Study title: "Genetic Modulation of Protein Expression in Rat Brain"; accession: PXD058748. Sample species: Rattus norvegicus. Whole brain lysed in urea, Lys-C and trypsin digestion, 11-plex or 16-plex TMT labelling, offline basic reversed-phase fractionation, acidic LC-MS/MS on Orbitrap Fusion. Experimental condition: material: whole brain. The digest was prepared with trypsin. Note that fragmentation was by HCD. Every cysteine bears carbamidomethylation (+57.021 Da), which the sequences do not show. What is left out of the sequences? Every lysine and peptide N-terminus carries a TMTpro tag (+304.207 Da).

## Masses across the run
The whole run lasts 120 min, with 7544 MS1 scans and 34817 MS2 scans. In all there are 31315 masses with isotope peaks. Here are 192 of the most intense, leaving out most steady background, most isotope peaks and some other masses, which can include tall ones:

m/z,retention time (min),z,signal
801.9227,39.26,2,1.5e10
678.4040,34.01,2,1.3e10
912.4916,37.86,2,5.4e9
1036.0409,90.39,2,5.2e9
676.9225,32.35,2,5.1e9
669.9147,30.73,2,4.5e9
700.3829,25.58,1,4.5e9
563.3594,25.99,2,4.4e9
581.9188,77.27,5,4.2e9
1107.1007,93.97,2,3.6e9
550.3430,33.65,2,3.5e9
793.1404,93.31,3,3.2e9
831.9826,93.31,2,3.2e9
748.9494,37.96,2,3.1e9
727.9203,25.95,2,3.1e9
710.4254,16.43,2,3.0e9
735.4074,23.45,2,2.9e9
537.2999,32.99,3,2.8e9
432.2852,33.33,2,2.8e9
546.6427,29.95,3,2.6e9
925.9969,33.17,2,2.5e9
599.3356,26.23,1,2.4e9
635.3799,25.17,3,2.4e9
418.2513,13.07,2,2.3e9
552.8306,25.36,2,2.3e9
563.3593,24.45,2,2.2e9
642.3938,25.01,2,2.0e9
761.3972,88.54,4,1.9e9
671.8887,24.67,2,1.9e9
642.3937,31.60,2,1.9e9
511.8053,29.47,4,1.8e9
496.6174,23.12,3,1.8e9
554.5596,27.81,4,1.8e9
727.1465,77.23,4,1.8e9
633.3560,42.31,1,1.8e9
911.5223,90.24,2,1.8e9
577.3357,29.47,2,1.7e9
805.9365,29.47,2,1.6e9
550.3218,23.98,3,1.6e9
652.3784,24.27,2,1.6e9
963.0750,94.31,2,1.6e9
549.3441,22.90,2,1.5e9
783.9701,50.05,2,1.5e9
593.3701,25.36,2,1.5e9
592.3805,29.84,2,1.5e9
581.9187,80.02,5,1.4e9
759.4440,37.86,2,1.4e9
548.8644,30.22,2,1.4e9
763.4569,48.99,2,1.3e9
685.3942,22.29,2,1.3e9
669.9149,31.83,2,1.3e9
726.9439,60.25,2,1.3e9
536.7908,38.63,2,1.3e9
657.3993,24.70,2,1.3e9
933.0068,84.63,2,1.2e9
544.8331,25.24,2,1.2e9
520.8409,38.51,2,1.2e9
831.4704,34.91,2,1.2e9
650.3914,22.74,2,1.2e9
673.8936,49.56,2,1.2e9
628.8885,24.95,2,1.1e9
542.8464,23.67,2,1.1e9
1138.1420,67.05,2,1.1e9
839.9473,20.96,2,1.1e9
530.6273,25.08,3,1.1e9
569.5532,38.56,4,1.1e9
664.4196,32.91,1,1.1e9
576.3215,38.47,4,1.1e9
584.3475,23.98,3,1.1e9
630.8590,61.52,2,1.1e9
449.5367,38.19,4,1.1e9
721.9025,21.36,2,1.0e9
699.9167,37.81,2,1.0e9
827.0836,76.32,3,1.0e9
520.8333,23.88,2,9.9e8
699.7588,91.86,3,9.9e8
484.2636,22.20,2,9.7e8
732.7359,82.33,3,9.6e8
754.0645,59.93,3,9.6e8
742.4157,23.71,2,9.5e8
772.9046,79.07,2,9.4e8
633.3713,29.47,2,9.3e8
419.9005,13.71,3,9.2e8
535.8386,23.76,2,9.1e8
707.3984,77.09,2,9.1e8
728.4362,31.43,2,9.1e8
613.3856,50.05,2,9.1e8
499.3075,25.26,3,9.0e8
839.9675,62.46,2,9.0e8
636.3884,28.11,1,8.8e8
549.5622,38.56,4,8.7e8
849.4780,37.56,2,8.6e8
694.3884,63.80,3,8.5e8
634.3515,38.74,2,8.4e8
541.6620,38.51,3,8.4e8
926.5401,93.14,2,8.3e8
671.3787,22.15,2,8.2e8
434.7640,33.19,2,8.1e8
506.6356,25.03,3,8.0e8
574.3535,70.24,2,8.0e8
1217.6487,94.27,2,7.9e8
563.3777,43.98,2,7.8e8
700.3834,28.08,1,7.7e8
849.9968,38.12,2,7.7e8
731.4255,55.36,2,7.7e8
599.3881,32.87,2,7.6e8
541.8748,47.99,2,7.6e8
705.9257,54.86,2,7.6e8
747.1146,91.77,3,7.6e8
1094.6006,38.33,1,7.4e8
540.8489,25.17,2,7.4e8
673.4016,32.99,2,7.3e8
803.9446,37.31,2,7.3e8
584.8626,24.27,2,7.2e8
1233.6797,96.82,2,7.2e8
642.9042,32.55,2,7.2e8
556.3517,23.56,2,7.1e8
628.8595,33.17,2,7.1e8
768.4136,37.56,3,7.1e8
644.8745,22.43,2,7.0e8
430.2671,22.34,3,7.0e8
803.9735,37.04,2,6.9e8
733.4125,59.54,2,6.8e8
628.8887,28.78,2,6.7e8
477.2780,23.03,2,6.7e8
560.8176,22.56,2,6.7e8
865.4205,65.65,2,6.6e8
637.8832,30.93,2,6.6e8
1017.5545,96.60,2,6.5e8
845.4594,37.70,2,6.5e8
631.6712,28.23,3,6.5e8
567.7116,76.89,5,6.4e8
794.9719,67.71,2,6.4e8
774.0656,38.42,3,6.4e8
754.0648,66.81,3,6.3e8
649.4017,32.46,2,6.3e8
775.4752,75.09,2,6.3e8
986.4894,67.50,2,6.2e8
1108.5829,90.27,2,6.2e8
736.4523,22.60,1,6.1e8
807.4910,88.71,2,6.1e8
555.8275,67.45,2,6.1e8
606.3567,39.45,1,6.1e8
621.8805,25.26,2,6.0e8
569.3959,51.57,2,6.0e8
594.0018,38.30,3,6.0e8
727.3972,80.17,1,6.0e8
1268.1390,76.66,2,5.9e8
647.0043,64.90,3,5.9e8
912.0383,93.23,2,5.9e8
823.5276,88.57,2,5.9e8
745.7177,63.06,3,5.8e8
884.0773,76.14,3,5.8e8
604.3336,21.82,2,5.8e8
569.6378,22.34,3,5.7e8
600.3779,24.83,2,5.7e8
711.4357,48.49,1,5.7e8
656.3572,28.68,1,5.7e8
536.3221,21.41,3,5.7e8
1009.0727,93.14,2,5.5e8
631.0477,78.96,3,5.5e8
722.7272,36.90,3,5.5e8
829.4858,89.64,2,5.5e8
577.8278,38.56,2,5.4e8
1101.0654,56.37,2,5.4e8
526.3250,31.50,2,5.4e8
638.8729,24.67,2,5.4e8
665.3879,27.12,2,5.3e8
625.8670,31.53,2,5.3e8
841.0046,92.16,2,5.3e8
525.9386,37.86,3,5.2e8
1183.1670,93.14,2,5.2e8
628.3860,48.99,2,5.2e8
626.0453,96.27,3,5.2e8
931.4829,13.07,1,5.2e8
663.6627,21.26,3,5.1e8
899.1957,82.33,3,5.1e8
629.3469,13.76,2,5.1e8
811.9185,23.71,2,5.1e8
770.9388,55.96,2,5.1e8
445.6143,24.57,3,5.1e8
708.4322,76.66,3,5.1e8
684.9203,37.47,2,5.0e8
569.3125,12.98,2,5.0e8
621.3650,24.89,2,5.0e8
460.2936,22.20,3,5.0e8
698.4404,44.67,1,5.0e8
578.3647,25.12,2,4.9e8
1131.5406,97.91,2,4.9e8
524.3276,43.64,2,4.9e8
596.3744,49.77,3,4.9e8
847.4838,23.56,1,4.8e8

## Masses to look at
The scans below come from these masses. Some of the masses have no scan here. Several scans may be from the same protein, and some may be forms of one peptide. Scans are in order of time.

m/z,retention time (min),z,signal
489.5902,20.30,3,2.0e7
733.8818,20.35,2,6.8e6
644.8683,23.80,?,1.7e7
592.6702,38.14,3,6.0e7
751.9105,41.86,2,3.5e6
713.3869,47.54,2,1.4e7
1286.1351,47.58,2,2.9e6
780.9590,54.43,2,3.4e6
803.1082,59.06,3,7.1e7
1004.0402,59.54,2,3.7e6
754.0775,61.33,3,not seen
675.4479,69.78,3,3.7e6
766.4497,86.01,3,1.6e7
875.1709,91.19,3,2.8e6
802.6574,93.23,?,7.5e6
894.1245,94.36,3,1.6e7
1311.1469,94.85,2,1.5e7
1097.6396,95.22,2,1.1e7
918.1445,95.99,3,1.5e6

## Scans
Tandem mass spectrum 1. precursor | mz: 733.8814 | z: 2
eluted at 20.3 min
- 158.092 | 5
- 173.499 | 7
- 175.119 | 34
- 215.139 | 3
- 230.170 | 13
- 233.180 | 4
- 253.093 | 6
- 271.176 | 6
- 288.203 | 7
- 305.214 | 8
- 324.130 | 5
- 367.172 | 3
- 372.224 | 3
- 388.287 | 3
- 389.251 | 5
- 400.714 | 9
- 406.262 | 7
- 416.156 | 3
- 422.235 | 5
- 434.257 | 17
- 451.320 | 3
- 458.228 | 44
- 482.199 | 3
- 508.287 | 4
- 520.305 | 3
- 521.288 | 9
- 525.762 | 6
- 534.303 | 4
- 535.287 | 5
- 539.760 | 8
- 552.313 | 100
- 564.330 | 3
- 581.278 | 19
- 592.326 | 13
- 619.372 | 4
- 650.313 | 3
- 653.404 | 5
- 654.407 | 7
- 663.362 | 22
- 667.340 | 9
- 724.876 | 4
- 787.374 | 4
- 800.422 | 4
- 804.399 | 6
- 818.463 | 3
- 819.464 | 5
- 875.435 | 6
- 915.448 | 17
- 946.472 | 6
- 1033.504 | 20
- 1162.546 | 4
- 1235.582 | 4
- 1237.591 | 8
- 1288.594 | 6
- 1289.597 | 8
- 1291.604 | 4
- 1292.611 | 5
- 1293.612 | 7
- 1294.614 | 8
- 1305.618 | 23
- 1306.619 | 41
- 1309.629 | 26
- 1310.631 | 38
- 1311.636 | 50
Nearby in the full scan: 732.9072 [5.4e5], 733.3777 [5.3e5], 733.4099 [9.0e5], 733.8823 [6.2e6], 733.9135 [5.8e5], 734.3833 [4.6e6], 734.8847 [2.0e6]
Suggested sequence: ESAAHDYTLR - confident, 99%
Fragment annotation:
y1	175.119
y2	288.203
y3	389.251
y4	552.313
y5	667.340
y6	804.399
y7	875.435
y8	946.472
y9	1033.504
b1	434.257
b2	521.288
b3	592.326
b4	663.362
b5	800.422
b5(2+)	400.714
b6	915.448
b6(2+)	458.228
b7(2+)	539.760
y1-17	158.092
y2-17	271.176
y3-17	372.224
y4-18	534.303
y4-17	535.287
y5-17	650.313
y6-17	787.374
b8-18(2+)	581.278
a1	406.262
a3	564.330
prec-18(2+)	724.876
int. TL	215.139
int. HD	253.093
int. AHD	324.130
int. SAAH	367.172
int. HDY	416.156
cleaved tag	305.214

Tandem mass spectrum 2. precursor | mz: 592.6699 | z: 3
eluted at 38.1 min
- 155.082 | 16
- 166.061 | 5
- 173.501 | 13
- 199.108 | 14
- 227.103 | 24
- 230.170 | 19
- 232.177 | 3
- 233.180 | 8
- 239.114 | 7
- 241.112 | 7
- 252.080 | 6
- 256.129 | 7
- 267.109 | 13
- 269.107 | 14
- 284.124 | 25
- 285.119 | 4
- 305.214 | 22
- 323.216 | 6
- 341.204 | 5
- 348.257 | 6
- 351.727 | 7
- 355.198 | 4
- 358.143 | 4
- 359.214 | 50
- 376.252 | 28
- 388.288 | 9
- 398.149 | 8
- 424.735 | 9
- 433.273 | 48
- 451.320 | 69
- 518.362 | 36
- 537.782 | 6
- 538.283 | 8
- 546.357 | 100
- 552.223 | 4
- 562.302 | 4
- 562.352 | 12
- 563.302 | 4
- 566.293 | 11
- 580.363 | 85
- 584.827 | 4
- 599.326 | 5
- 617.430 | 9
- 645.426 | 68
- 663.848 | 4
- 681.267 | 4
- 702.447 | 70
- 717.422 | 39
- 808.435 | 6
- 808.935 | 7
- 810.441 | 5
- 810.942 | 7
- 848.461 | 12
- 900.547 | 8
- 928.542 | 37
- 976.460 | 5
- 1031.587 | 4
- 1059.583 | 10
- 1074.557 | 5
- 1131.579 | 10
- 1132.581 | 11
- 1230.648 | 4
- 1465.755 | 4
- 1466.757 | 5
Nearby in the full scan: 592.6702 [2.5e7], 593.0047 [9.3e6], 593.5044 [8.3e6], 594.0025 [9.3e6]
Suggested sequence: AGLVGPEMHEK - confident, 99%
Fragment annotation:
y1	451.320
y2	580.363
y3	717.422
y3(2+)	359.214
y4	848.461
y4(2+)	424.735
y6	1074.557
y6(2+)	537.782
y7	1131.579
y7(2+)	566.293
y8	1230.648
b1	376.252
b2	433.273
b3	546.357
b4	645.426
b5	702.447
b7	928.542
b8	1059.583
y2-18	562.352
a1	348.257
a3	518.362
a4	617.430
a7	900.547
a8	1031.587
int. GP	155.082
int. PE-28	199.108
int. PE	227.103
int. HE-28	239.114
int. MH-28	241.112
int. HE	267.109
int. MH	269.107
int. GPE	284.124
int. PEM	358.143
int. EMH	398.149
cleaved tag	305.214
y6(2+) isotope	538.283
y7 isotope	1132.581

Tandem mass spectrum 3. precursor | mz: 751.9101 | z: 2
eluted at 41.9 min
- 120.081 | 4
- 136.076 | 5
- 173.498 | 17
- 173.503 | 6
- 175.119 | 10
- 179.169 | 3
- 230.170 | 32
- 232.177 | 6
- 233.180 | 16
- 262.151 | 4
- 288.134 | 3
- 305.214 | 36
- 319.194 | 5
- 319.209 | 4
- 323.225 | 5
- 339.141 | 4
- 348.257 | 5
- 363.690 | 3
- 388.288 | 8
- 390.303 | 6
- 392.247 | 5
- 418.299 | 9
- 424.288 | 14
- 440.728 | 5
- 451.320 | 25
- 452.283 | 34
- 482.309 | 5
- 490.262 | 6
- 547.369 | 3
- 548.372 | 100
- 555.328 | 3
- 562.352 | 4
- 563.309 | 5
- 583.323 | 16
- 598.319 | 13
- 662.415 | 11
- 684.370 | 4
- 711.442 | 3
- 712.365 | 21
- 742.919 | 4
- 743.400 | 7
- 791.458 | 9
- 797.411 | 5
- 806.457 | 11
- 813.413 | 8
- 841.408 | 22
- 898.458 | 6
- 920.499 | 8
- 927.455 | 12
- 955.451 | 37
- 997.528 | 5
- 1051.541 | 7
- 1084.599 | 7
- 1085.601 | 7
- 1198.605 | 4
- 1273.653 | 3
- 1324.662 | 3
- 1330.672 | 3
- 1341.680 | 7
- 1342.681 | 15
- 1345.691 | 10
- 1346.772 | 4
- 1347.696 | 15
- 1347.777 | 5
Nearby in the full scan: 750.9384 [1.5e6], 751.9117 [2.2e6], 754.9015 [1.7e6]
Suggested sequence: FMEENPK - confident, 99%
Fragment annotation:
y1	451.320
y2	548.372
y3	662.415
y4	791.458
y5	920.499
y6	1051.541
b1	452.283
b2	583.323
b3	712.365
b4	841.408
b5	955.451
a1	424.288
a2	555.328
a3	684.370
a4	813.413
a5	927.455
prec-17(2+)	743.400
immonium F	120.081
cleaved tag	305.214

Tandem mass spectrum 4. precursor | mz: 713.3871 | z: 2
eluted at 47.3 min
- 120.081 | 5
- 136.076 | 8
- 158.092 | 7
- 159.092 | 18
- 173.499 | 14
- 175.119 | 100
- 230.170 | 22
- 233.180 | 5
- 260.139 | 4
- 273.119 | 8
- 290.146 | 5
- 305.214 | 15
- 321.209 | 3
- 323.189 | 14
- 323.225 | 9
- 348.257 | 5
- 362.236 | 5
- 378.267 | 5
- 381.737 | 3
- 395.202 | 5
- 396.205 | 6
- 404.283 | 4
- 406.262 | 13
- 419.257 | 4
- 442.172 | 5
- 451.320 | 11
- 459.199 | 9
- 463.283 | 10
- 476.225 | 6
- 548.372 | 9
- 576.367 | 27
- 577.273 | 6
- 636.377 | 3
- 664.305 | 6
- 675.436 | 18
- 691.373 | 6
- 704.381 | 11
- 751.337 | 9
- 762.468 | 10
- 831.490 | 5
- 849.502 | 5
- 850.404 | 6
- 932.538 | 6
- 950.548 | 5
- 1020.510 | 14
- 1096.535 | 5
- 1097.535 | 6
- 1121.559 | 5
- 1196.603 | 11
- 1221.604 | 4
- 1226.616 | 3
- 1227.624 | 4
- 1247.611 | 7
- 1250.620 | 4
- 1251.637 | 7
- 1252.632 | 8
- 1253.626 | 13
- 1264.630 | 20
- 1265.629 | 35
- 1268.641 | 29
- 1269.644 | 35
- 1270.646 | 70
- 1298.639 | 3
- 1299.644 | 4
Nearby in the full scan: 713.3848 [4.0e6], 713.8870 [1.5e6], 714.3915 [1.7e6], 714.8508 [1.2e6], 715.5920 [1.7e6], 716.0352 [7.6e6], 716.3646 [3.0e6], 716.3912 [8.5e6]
Suggested sequence: TGLVSSTWDR - confident, 99%
Fragment annotation:
y1	175.119
y2	290.146
y3	476.225
y4	577.273
y5	664.305
y6	751.337
y7	850.404
y9	1020.510
b1	406.262
b2	463.283
b3	576.367
b4	675.436
b5	762.468
b6	849.502
b7	950.548
y1-17	158.092
y2-17	273.119
y3-17	459.199
b6-18	831.490
b7-18	932.538
a1	378.267
a3	548.372
prec-18(2+)	704.381
immonium W	159.092
cleaved tag	305.214

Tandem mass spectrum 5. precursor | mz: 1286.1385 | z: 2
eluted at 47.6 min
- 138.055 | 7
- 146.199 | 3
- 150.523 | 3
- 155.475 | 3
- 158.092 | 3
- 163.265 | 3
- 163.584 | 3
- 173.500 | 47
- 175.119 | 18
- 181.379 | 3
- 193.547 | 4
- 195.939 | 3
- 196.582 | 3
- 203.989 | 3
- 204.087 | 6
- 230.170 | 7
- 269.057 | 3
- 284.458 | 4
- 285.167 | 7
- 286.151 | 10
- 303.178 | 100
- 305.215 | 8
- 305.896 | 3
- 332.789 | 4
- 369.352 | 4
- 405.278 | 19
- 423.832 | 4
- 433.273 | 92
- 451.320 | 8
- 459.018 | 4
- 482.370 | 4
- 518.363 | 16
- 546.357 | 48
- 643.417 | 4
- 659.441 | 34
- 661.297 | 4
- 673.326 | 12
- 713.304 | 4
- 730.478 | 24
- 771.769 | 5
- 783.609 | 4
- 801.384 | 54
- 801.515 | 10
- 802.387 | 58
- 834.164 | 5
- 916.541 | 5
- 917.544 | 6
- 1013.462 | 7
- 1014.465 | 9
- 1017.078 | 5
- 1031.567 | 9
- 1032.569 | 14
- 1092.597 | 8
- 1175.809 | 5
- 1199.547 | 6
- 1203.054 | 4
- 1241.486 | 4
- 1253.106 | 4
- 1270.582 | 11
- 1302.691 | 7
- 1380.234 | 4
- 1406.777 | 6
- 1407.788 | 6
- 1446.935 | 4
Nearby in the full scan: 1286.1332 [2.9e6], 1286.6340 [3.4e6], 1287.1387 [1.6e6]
Suggested sequence: QILAADDVGDAGQPDGAGPTDQR - confident, 99%
Fragment annotation:
y1	175.119
y2	303.178
y6	673.326
y8	801.384
y10	1013.462
b1	433.273
b2	546.357
b3	659.441
b4	730.478
b5	801.515
b6	916.541
b7	1031.567
b10	1302.691
y1-17	158.092
y2-18	285.167
y2-17	286.151
a1	405.278
a2	518.363
cleaved tag	305.215

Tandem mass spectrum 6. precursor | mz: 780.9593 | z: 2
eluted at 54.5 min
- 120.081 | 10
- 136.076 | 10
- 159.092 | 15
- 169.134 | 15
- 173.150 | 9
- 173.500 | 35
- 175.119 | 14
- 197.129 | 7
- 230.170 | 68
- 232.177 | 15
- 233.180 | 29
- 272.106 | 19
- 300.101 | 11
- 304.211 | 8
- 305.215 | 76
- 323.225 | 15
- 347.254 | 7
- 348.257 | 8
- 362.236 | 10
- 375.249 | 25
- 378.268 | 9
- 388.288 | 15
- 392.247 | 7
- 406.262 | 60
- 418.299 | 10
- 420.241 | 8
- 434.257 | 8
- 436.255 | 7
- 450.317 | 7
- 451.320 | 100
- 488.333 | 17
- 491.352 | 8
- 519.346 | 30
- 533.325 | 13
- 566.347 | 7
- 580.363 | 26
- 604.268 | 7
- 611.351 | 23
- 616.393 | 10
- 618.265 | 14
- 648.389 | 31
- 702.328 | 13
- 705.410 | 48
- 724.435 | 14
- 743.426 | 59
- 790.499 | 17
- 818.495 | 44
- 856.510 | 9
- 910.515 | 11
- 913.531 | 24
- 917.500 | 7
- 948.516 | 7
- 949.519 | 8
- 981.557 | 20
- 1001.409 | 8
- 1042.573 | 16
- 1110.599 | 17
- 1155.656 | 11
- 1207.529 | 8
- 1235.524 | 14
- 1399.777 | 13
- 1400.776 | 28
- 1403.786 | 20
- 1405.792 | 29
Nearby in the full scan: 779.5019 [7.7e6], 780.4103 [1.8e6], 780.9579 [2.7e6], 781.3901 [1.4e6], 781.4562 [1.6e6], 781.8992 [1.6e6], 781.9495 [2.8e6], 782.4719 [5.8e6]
Suggested sequence: TIEGIYEK - confident, 99%
Fragment annotation:
y1	451.320
y2	580.363
y3	743.426
y4	856.510
y5	913.531
y6	1042.573
y7	1155.656
b1	406.262
b2	519.346
b3	648.389
b4	705.410
b5	818.495
b6	981.557
b7	1110.599
y4-17(2+)	420.241
a1	378.268
a2	491.352
a5	790.499
immonium Y	136.076
cleaved tag	305.215

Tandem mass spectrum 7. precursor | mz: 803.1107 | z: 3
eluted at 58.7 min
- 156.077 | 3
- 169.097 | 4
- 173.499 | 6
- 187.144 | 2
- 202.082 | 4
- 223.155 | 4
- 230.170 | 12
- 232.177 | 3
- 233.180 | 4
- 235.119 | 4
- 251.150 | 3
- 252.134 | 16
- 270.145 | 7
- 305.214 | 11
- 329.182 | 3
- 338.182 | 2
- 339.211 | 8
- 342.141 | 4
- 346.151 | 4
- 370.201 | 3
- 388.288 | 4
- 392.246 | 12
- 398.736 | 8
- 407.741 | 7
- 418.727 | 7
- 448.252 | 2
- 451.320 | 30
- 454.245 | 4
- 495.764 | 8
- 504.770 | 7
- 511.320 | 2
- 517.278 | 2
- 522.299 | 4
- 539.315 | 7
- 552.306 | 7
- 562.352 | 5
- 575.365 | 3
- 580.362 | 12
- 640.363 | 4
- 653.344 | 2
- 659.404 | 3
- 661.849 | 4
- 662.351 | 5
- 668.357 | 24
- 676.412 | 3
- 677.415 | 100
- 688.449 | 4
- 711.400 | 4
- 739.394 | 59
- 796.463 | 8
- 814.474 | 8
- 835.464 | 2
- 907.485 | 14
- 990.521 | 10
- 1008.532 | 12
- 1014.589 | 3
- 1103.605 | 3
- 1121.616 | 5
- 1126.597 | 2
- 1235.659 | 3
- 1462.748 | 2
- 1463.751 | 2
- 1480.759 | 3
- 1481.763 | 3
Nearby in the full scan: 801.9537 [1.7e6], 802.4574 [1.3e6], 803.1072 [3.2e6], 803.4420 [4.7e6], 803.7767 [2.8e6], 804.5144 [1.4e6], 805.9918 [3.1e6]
Suggested sequence: SFEAPATINSASLHPEK - confident, 99%
Fragment annotation:
y1	451.320
y2	580.362
y3	677.415
y3(2+)	339.211
y4	814.474
y4(2+)	407.741
y6	1014.589
b1	392.246
b2	539.315
b3	668.357
b4	739.394
b6	907.485
b7	1008.532
b8	1121.616
b9	1235.659
b12	1480.759
y2-18	562.352
y3-18	659.404
y4-18	796.463
y4-18(2+)	398.736
b7-18	990.521
b8-18	1103.605
b12-18	1462.748
a2	511.320
a3	640.363
a4	711.400
int. AP	169.097
int. NS	202.082
int. LH-28	223.155
int. HP	235.119
int. LH	251.150
int. PAT-18	252.134
int. PAT	270.145
int. TIN	329.182
int. SLH	338.182
cleaved tag	305.214
b12-18 isotope	1463.751
b12 isotope	1481.763

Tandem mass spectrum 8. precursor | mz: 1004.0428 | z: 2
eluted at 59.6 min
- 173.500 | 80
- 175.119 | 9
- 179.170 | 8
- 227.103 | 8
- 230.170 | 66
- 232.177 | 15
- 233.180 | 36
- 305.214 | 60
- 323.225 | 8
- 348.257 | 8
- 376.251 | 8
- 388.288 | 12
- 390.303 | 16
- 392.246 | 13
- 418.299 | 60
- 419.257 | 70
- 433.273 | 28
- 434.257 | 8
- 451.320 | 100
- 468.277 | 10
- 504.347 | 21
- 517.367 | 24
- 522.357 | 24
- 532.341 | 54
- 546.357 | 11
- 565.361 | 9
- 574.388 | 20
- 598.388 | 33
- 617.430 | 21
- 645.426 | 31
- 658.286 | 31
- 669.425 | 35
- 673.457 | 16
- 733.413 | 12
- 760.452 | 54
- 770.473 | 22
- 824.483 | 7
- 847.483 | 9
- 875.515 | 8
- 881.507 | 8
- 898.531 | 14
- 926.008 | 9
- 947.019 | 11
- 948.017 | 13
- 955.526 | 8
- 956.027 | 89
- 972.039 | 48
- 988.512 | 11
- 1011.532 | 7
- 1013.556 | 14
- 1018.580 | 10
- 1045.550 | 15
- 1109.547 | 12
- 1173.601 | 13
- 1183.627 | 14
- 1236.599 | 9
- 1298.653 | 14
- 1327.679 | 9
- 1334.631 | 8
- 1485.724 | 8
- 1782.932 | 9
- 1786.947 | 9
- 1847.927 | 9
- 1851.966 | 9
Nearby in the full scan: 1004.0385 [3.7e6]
Suggested sequence: NLIDSM[+15.9949]DQTAFK - confident, 99%
Fragment annotation:
y1	451.320
y2	598.388
y3	669.425
y4	770.473
y5	898.531
y6	1013.556
b1	419.257
b2	532.341
b3	645.426
b4	760.452
b5	847.483
b7	1109.547
y5-17	881.507
y8-64	1183.627
y9-64	1298.653
b7-64	1045.550
b8-64	1173.601
a2	504.347
a3	617.430
prec-64(2+)	972.039
cleaved tag	305.214

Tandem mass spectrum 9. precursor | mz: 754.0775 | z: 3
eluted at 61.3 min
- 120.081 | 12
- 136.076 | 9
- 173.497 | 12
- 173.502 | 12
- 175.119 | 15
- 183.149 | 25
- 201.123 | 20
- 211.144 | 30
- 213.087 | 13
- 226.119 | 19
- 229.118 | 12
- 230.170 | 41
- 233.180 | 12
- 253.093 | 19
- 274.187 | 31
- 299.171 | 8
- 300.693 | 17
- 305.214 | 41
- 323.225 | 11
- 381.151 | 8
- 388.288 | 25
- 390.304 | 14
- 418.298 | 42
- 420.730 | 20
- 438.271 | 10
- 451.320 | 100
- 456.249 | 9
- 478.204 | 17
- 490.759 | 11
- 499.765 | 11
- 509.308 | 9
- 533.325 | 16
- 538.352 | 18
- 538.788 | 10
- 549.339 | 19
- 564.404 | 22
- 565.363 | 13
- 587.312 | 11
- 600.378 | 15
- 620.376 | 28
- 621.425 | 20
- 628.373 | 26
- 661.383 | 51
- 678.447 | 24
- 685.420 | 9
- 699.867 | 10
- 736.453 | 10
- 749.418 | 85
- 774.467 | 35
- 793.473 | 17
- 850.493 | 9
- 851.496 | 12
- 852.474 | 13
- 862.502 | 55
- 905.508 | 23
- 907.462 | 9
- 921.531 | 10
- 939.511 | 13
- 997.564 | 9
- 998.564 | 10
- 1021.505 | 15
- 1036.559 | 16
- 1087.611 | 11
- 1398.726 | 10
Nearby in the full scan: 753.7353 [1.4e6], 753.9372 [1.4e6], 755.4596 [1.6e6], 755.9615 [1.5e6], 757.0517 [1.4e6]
Suggested sequence: LMAELPQHDQDNLK - confident, 99%
Fragment annotation:
y1	451.320
y2	564.404
y3	678.447
y4	793.473
y5	921.531
y6	1036.559
y7(2+)	587.312
y9	1398.726
y9(2+)	699.867
b1	418.298
b2	549.339
b3	620.376
b4	749.418
b5	862.502
b7	1087.611
a1	390.304
int. QHD	381.151
int. PQHD	478.204
cleaved tag	305.214

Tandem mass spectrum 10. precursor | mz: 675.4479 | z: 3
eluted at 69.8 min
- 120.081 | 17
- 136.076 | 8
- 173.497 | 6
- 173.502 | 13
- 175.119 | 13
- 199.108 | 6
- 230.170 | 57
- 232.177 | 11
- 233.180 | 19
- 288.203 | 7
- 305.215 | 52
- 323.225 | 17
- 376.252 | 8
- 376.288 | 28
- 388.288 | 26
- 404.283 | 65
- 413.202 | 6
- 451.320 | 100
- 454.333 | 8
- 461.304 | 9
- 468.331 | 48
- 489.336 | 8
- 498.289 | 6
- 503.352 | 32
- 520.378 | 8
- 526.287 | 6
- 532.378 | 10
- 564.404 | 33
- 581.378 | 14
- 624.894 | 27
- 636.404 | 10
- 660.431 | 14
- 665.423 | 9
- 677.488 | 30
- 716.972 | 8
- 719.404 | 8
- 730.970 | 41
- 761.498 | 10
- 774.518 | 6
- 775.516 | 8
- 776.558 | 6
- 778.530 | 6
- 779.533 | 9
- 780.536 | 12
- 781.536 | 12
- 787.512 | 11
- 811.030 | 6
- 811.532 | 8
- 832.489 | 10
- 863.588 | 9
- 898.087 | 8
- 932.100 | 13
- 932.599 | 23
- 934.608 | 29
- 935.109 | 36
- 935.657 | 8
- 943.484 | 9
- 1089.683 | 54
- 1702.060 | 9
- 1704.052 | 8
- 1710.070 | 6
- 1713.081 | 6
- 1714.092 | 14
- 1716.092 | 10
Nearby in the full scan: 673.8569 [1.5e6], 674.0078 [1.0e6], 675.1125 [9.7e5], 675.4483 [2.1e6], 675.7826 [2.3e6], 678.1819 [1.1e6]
Suggested sequence: VVKPESVLIK - confident, 99%
Fragment annotation:
y1	451.320
y2	564.404
y3	677.488
y4	776.558
y5	863.588
y7	1089.683
y8(2+)	761.498
y9(2+)	811.030
b1	404.283
b2	503.352
b3	935.657
b3(2+)	468.331
b5(2+)	581.378
b6(2+)	624.894
b8(2+)	730.970
b9(2+)	787.512
b7-18(2+)	665.423
a1	376.288
int. PESV	413.202
int. PESVL	526.287
int. VK	532.378
cleaved tag	305.215
y9(2+) isotope	811.532

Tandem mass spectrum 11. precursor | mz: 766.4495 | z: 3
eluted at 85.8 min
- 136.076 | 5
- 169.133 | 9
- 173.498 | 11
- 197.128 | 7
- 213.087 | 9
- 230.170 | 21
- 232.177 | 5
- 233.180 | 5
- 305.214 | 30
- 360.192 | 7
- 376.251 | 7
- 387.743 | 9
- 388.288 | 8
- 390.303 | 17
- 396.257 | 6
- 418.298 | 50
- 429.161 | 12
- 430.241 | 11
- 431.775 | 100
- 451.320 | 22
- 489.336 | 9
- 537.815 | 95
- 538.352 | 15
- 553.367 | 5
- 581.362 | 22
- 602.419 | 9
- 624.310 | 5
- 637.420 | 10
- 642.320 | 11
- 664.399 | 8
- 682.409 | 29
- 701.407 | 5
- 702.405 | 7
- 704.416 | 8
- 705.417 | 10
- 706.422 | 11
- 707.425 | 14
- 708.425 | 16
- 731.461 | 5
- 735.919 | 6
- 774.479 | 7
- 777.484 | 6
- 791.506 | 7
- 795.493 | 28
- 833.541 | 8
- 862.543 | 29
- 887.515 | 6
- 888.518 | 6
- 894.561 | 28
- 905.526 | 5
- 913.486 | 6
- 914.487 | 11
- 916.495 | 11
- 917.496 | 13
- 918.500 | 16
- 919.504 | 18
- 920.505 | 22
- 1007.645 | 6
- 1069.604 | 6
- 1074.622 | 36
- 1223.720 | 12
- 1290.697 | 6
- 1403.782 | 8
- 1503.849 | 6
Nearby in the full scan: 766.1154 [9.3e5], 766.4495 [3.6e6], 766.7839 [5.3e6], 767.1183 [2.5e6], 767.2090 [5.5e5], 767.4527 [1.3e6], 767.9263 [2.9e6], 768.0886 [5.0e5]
Suggested sequence: LYTLVLTDPDAPSRK - fairly confident, 95%
Fragment annotation:
y1	451.320
y4	791.506
y4(2+)	396.257
y5	862.543
y5(2+)	431.775
y7	1074.622
y7(2+)	537.815
y9	1290.697
y10	1403.782
b1	418.298
b2	581.362
b3	682.409
b4	795.493
b5	894.561
b6	1007.645
b8	1223.720
y4-17	774.479
y4-17(2+)	387.743
b3-18	664.399
b4-18	777.484
a1	390.303
a2	553.367
int. DP	213.087
int. TDPD	429.161
int. PDAPSR	624.310
immonium Y	136.076
cleaved tag	305.214

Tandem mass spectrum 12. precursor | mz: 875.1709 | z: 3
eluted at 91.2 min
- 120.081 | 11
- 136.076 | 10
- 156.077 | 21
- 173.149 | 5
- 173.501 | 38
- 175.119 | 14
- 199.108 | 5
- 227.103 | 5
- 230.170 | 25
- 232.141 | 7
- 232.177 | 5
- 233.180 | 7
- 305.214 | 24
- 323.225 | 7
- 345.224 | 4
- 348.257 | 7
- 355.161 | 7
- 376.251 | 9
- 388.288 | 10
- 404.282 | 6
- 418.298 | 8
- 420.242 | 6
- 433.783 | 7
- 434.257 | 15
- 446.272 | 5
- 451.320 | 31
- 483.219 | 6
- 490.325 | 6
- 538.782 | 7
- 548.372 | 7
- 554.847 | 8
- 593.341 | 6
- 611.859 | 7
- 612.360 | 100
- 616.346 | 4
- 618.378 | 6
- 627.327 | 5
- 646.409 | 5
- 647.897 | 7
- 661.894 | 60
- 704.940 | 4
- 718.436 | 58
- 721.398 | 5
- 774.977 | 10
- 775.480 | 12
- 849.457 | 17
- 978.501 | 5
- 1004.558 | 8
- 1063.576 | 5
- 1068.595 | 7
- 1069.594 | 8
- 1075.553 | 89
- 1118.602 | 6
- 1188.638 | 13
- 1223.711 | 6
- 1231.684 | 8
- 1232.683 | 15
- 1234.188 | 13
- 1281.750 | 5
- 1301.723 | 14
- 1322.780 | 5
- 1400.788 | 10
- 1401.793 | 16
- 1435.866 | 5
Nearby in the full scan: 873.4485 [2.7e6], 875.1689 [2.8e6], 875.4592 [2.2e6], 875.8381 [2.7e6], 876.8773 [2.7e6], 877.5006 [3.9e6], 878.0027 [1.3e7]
Suggested sequence: EKLEDVLIPEQQFTLGR - confident, 99%
Fragment annotation:
y1	175.119
y2	232.141
y3	345.224
y4	446.272
y5	593.341
y6	721.398
y7	849.457
y8	978.501
y9	1075.553
y10	1188.638
y11	1301.723
y12	1400.788
b1	434.257
b2(2+)	433.783
b3(2+)	490.325
b4(2+)	554.847
b5	1223.711
b5(2+)	612.360
b6	1322.780
b6(2+)	661.894
b7	1435.866
b7(2+)	718.436
b8(2+)	774.977
int. PE-28	199.108
int. PE	227.103
int. PEQ	355.161
int. PEQQ	483.219
immonium F	120.081
cleaved tag	305.214
b8(2+) isotope	775.480
y12 isotope	1401.793

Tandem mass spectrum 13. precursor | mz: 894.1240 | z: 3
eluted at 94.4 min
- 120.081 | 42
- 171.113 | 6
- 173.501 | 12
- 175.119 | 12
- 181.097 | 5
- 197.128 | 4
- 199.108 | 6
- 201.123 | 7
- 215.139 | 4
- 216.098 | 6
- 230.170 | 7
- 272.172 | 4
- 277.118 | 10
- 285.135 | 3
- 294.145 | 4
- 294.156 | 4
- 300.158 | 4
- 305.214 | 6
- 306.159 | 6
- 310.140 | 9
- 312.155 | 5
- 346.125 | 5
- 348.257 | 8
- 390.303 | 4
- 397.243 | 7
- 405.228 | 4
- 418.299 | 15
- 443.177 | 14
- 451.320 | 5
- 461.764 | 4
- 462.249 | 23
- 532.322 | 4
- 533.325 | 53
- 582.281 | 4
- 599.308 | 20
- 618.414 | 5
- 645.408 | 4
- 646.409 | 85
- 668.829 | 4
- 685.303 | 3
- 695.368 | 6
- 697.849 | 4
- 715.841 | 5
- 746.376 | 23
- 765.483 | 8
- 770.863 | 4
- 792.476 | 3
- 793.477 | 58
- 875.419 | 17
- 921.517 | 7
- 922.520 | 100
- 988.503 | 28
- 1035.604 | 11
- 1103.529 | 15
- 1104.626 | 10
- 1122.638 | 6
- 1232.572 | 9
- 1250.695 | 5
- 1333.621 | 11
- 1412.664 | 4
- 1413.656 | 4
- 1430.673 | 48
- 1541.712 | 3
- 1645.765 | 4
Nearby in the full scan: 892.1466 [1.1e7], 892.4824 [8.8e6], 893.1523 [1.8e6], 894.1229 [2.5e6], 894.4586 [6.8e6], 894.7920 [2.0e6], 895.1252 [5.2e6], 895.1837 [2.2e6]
Suggested sequence: LDLFEISQPTEDLEFHGVMR - confident, 99%
Fragment annotation:
y1	175.119
y2	306.159
y3	405.228
y4	462.249
y5	599.308
y5(2+)	300.158
y6	746.376
y7	875.419
y8	988.503
y9	1103.529
y10	1232.572
y11	1333.621
y12	1430.673
y12(2+)	715.841
y14	1645.765
b1	418.299
b2	533.325
b3	646.409
b4	793.477
b5	922.520
b6	1035.604
b7	1122.638
b8	1250.695
y5-17	582.281
y12-18	1412.664
y12-17	1413.656
y13-17	1541.712
y13-18(2+)	770.863
b7-18	1104.626
a1	390.303
a3	618.414
a4	765.483
int. PT-28	171.113
int. PT-18	181.097
int. PT	199.108
int. IS	201.123
int. SQ	216.098
int. FE	277.118
int. FH	285.135
int. HGV	294.156
int. TED	346.125
int. PTED	443.177
int. PTEDLE	685.303
immonium F	120.081
cleaved tag	305.214

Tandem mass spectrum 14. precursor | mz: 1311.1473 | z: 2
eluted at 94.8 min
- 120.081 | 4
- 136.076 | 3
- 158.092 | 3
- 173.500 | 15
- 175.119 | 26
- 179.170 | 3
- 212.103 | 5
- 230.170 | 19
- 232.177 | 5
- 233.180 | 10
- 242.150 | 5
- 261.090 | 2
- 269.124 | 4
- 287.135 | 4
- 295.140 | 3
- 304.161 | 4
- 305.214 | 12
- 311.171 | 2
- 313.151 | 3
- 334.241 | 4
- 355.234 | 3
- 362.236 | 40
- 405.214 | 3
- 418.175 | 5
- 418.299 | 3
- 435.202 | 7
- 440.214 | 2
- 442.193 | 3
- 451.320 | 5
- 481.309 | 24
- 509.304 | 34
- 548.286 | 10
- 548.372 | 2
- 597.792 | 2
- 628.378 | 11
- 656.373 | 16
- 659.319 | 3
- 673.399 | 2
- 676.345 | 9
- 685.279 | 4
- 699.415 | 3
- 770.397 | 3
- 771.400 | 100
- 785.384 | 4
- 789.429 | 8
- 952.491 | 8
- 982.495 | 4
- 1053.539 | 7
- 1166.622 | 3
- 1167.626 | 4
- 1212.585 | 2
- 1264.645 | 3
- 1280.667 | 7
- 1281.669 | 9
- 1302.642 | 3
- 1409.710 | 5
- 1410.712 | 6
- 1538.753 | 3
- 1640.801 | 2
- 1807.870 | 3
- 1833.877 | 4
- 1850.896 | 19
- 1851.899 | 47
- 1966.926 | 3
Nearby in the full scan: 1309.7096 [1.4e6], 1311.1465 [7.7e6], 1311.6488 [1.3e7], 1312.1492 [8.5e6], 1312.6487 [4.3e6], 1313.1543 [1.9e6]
Suggested sequence: GFFDPNTEENLTYLQLMER - confident, 99%
Fragment annotation:
y1	175.119
y2	304.161
y3	435.202
y4	548.286
y5	676.345
y6	789.429
y7	952.491
y8	1053.539
y9	1166.622
y10	1280.667
y11	1409.710
y12	1538.753
y15	1850.896
b1	362.236
b2	509.304
b3	656.373
b4	771.400
b6	982.495
b8	1212.585
y1-17	158.092
y2-17	287.135
y3-17	418.175
y5-17	659.319
y15-17	1833.877
a1	334.241
a2	481.309
a3	628.378
prec-17(2+)	1302.642
int. PN	212.103
int. LQ	242.150
int. ME	261.090
int. PNT-18	295.140
int. PNT	313.151
int. LQL	355.234
int. YLQ	405.214
int. PNTE	442.193
int. PNTEEN	685.279
immonium F	120.081
immonium Y	136.076
cleaved tag	305.214
y9 isotope	1167.626
y10 isotope	1281.669
y11 isotope	1410.712

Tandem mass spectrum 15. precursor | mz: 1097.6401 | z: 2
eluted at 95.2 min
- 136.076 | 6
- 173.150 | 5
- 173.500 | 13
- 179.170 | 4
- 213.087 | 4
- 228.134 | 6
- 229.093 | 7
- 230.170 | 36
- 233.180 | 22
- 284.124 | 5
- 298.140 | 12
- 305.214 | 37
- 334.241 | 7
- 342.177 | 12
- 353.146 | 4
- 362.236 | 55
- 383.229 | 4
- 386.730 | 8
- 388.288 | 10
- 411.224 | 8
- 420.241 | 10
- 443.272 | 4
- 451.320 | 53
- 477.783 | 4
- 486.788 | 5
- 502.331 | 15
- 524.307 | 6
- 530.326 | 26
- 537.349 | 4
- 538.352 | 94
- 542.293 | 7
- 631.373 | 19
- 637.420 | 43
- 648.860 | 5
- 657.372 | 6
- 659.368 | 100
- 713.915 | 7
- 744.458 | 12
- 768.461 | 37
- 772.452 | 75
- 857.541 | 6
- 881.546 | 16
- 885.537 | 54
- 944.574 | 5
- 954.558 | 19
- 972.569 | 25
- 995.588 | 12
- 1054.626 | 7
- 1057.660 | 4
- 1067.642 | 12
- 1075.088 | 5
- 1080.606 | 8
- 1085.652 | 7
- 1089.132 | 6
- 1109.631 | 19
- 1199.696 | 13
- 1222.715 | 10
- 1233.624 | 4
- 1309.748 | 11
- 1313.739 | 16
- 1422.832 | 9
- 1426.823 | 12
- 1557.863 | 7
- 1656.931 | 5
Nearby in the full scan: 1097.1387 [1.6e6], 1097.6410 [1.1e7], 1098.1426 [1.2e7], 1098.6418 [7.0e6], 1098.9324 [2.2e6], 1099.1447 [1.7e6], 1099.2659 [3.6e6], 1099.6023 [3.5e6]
Suggested sequence: GPAEILSLNNLMVSK - confident, 99%
Fragment annotation:
y1	451.320
y2	538.352
y3	637.420
y4	768.461
y5	881.546
y6	995.588
y7	1109.631
y8	1222.715
y9	1309.748
y10	1422.832
b1	362.236
b3	530.326
b4	659.368
b5	772.452
b6	885.537
b7	972.569
b8	1085.652
b9	1199.696
b10	1313.739
b11	1426.823
b12	1557.863
b13	1656.931
b7-18	954.558
b8-18	1067.642
a1	334.241
a3	502.331
a4	631.373
a5	744.458
a6	857.541
a7	944.574
a8	1057.660
prec-17(2+)	1089.132
int. LN	228.134
int. NN	229.093
int. PAE	298.140
int. LNN	342.177
int. PAEI	411.224
int. PAEIL	524.307
cleaved tag	305.214

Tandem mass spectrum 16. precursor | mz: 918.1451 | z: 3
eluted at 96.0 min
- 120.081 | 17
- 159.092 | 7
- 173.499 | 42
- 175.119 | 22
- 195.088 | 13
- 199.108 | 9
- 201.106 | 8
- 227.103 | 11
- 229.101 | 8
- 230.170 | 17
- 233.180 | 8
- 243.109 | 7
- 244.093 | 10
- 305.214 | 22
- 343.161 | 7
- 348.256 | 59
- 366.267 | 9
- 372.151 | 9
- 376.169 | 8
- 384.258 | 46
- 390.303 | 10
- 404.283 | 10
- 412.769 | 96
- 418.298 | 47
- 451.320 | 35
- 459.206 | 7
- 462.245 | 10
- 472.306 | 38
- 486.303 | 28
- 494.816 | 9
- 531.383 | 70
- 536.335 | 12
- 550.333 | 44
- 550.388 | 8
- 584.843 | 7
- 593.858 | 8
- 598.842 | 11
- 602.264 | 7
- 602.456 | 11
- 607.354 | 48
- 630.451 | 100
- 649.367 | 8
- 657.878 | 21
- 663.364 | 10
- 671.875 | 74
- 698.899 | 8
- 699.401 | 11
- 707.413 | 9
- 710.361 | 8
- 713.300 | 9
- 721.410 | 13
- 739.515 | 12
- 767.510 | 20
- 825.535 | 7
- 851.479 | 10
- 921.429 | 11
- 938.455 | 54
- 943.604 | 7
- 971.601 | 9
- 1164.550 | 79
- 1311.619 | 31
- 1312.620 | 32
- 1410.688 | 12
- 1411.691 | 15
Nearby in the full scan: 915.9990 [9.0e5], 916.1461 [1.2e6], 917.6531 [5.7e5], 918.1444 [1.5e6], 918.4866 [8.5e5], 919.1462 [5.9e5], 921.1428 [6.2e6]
Suggested sequence: ILVHGFQNEVFPEPMFTWTR - confident, 99%
Fragment annotation:
y1	175.119
y3	462.245
y5	710.361
y7	938.455
y9	1164.550
y10	1311.619
y11	1410.688
b1	418.298
b2	531.383
b3	630.451
b4	767.510
b4(2+)	384.258
b5(2+)	412.769
b6	971.601
b6(2+)	486.303
b7(2+)	550.333
b8(2+)	607.354
b9(2+)	671.875
b10(2+)	721.410
y7-17	921.429
b8-17(2+)	598.842
b9-17(2+)	663.364
a1	390.303
a3	602.456
a4	739.515
a6	943.604
int. HG	195.088
int. PE-28	199.108
int. PM-28	201.106
int. PE	227.103
int. PM	229.101
int. QN	243.109
int. NE	244.093
int. NEV	343.161
int. QNE	372.151
int. PMF	376.169
int. PEPMF	602.264
immonium F	120.081
immonium W	159.092
cleaved tag	305.214
y10 isotope	1312.620
y11 isotope	1411.691

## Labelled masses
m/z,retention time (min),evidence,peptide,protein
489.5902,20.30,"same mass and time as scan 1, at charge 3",ESAAHDYTLR,Ptpn11
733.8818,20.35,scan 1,ESAAHDYTLR,Ptpn11
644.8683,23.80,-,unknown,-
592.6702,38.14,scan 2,AGLVGPEMHEK,Plec
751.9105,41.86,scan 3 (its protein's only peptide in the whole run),FMEENPK,Slc35g2 (rests on one peptide)
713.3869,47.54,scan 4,TGLVSSTWDR,Appl1
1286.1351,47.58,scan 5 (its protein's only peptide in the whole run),QILAADDVGDAGQPDGAGPTDQR,Zbtb7a (rests on one peptide)
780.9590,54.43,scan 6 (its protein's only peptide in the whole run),TIEGIYEK,Tubgcp5 (rests on one peptide)
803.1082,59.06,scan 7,SFEAPATINSASLHPEK,Strap
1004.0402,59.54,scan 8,NLIDSM[+15.9949]DQTAFK,Prkcd
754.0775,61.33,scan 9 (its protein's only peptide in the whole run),LMAELPQHDQDNLK,Ltn1 (rests on one peptide)
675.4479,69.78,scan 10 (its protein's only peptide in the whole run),VVKPESVLIK,Sympk (rests on one peptide)
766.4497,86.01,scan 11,LYTLVLTDPDAPSRK,Pebp1
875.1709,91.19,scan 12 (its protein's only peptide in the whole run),EKLEDVLIPEQQFTLGR,Tyro3 (rests on one peptide)
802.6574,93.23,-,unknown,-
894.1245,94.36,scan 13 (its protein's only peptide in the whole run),LDLFEISQPTEDLEFHGVMR,Afdn (rests on one peptide)
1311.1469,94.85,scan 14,GFFDPNTEENLTYLQLMER,Plec
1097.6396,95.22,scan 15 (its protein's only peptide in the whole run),GPAEILSLNNLMVSK,Gabra6 (rests on one peptide)
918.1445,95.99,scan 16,ILVHGFQNEVFPEPMFTWTR,Igsf21

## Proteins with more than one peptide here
- Scans 2 and 14: 2 peptides of Plectin (Plec, P30427). These scans cover residues 3224-3234 and 4229-4247 of its 4687 residues.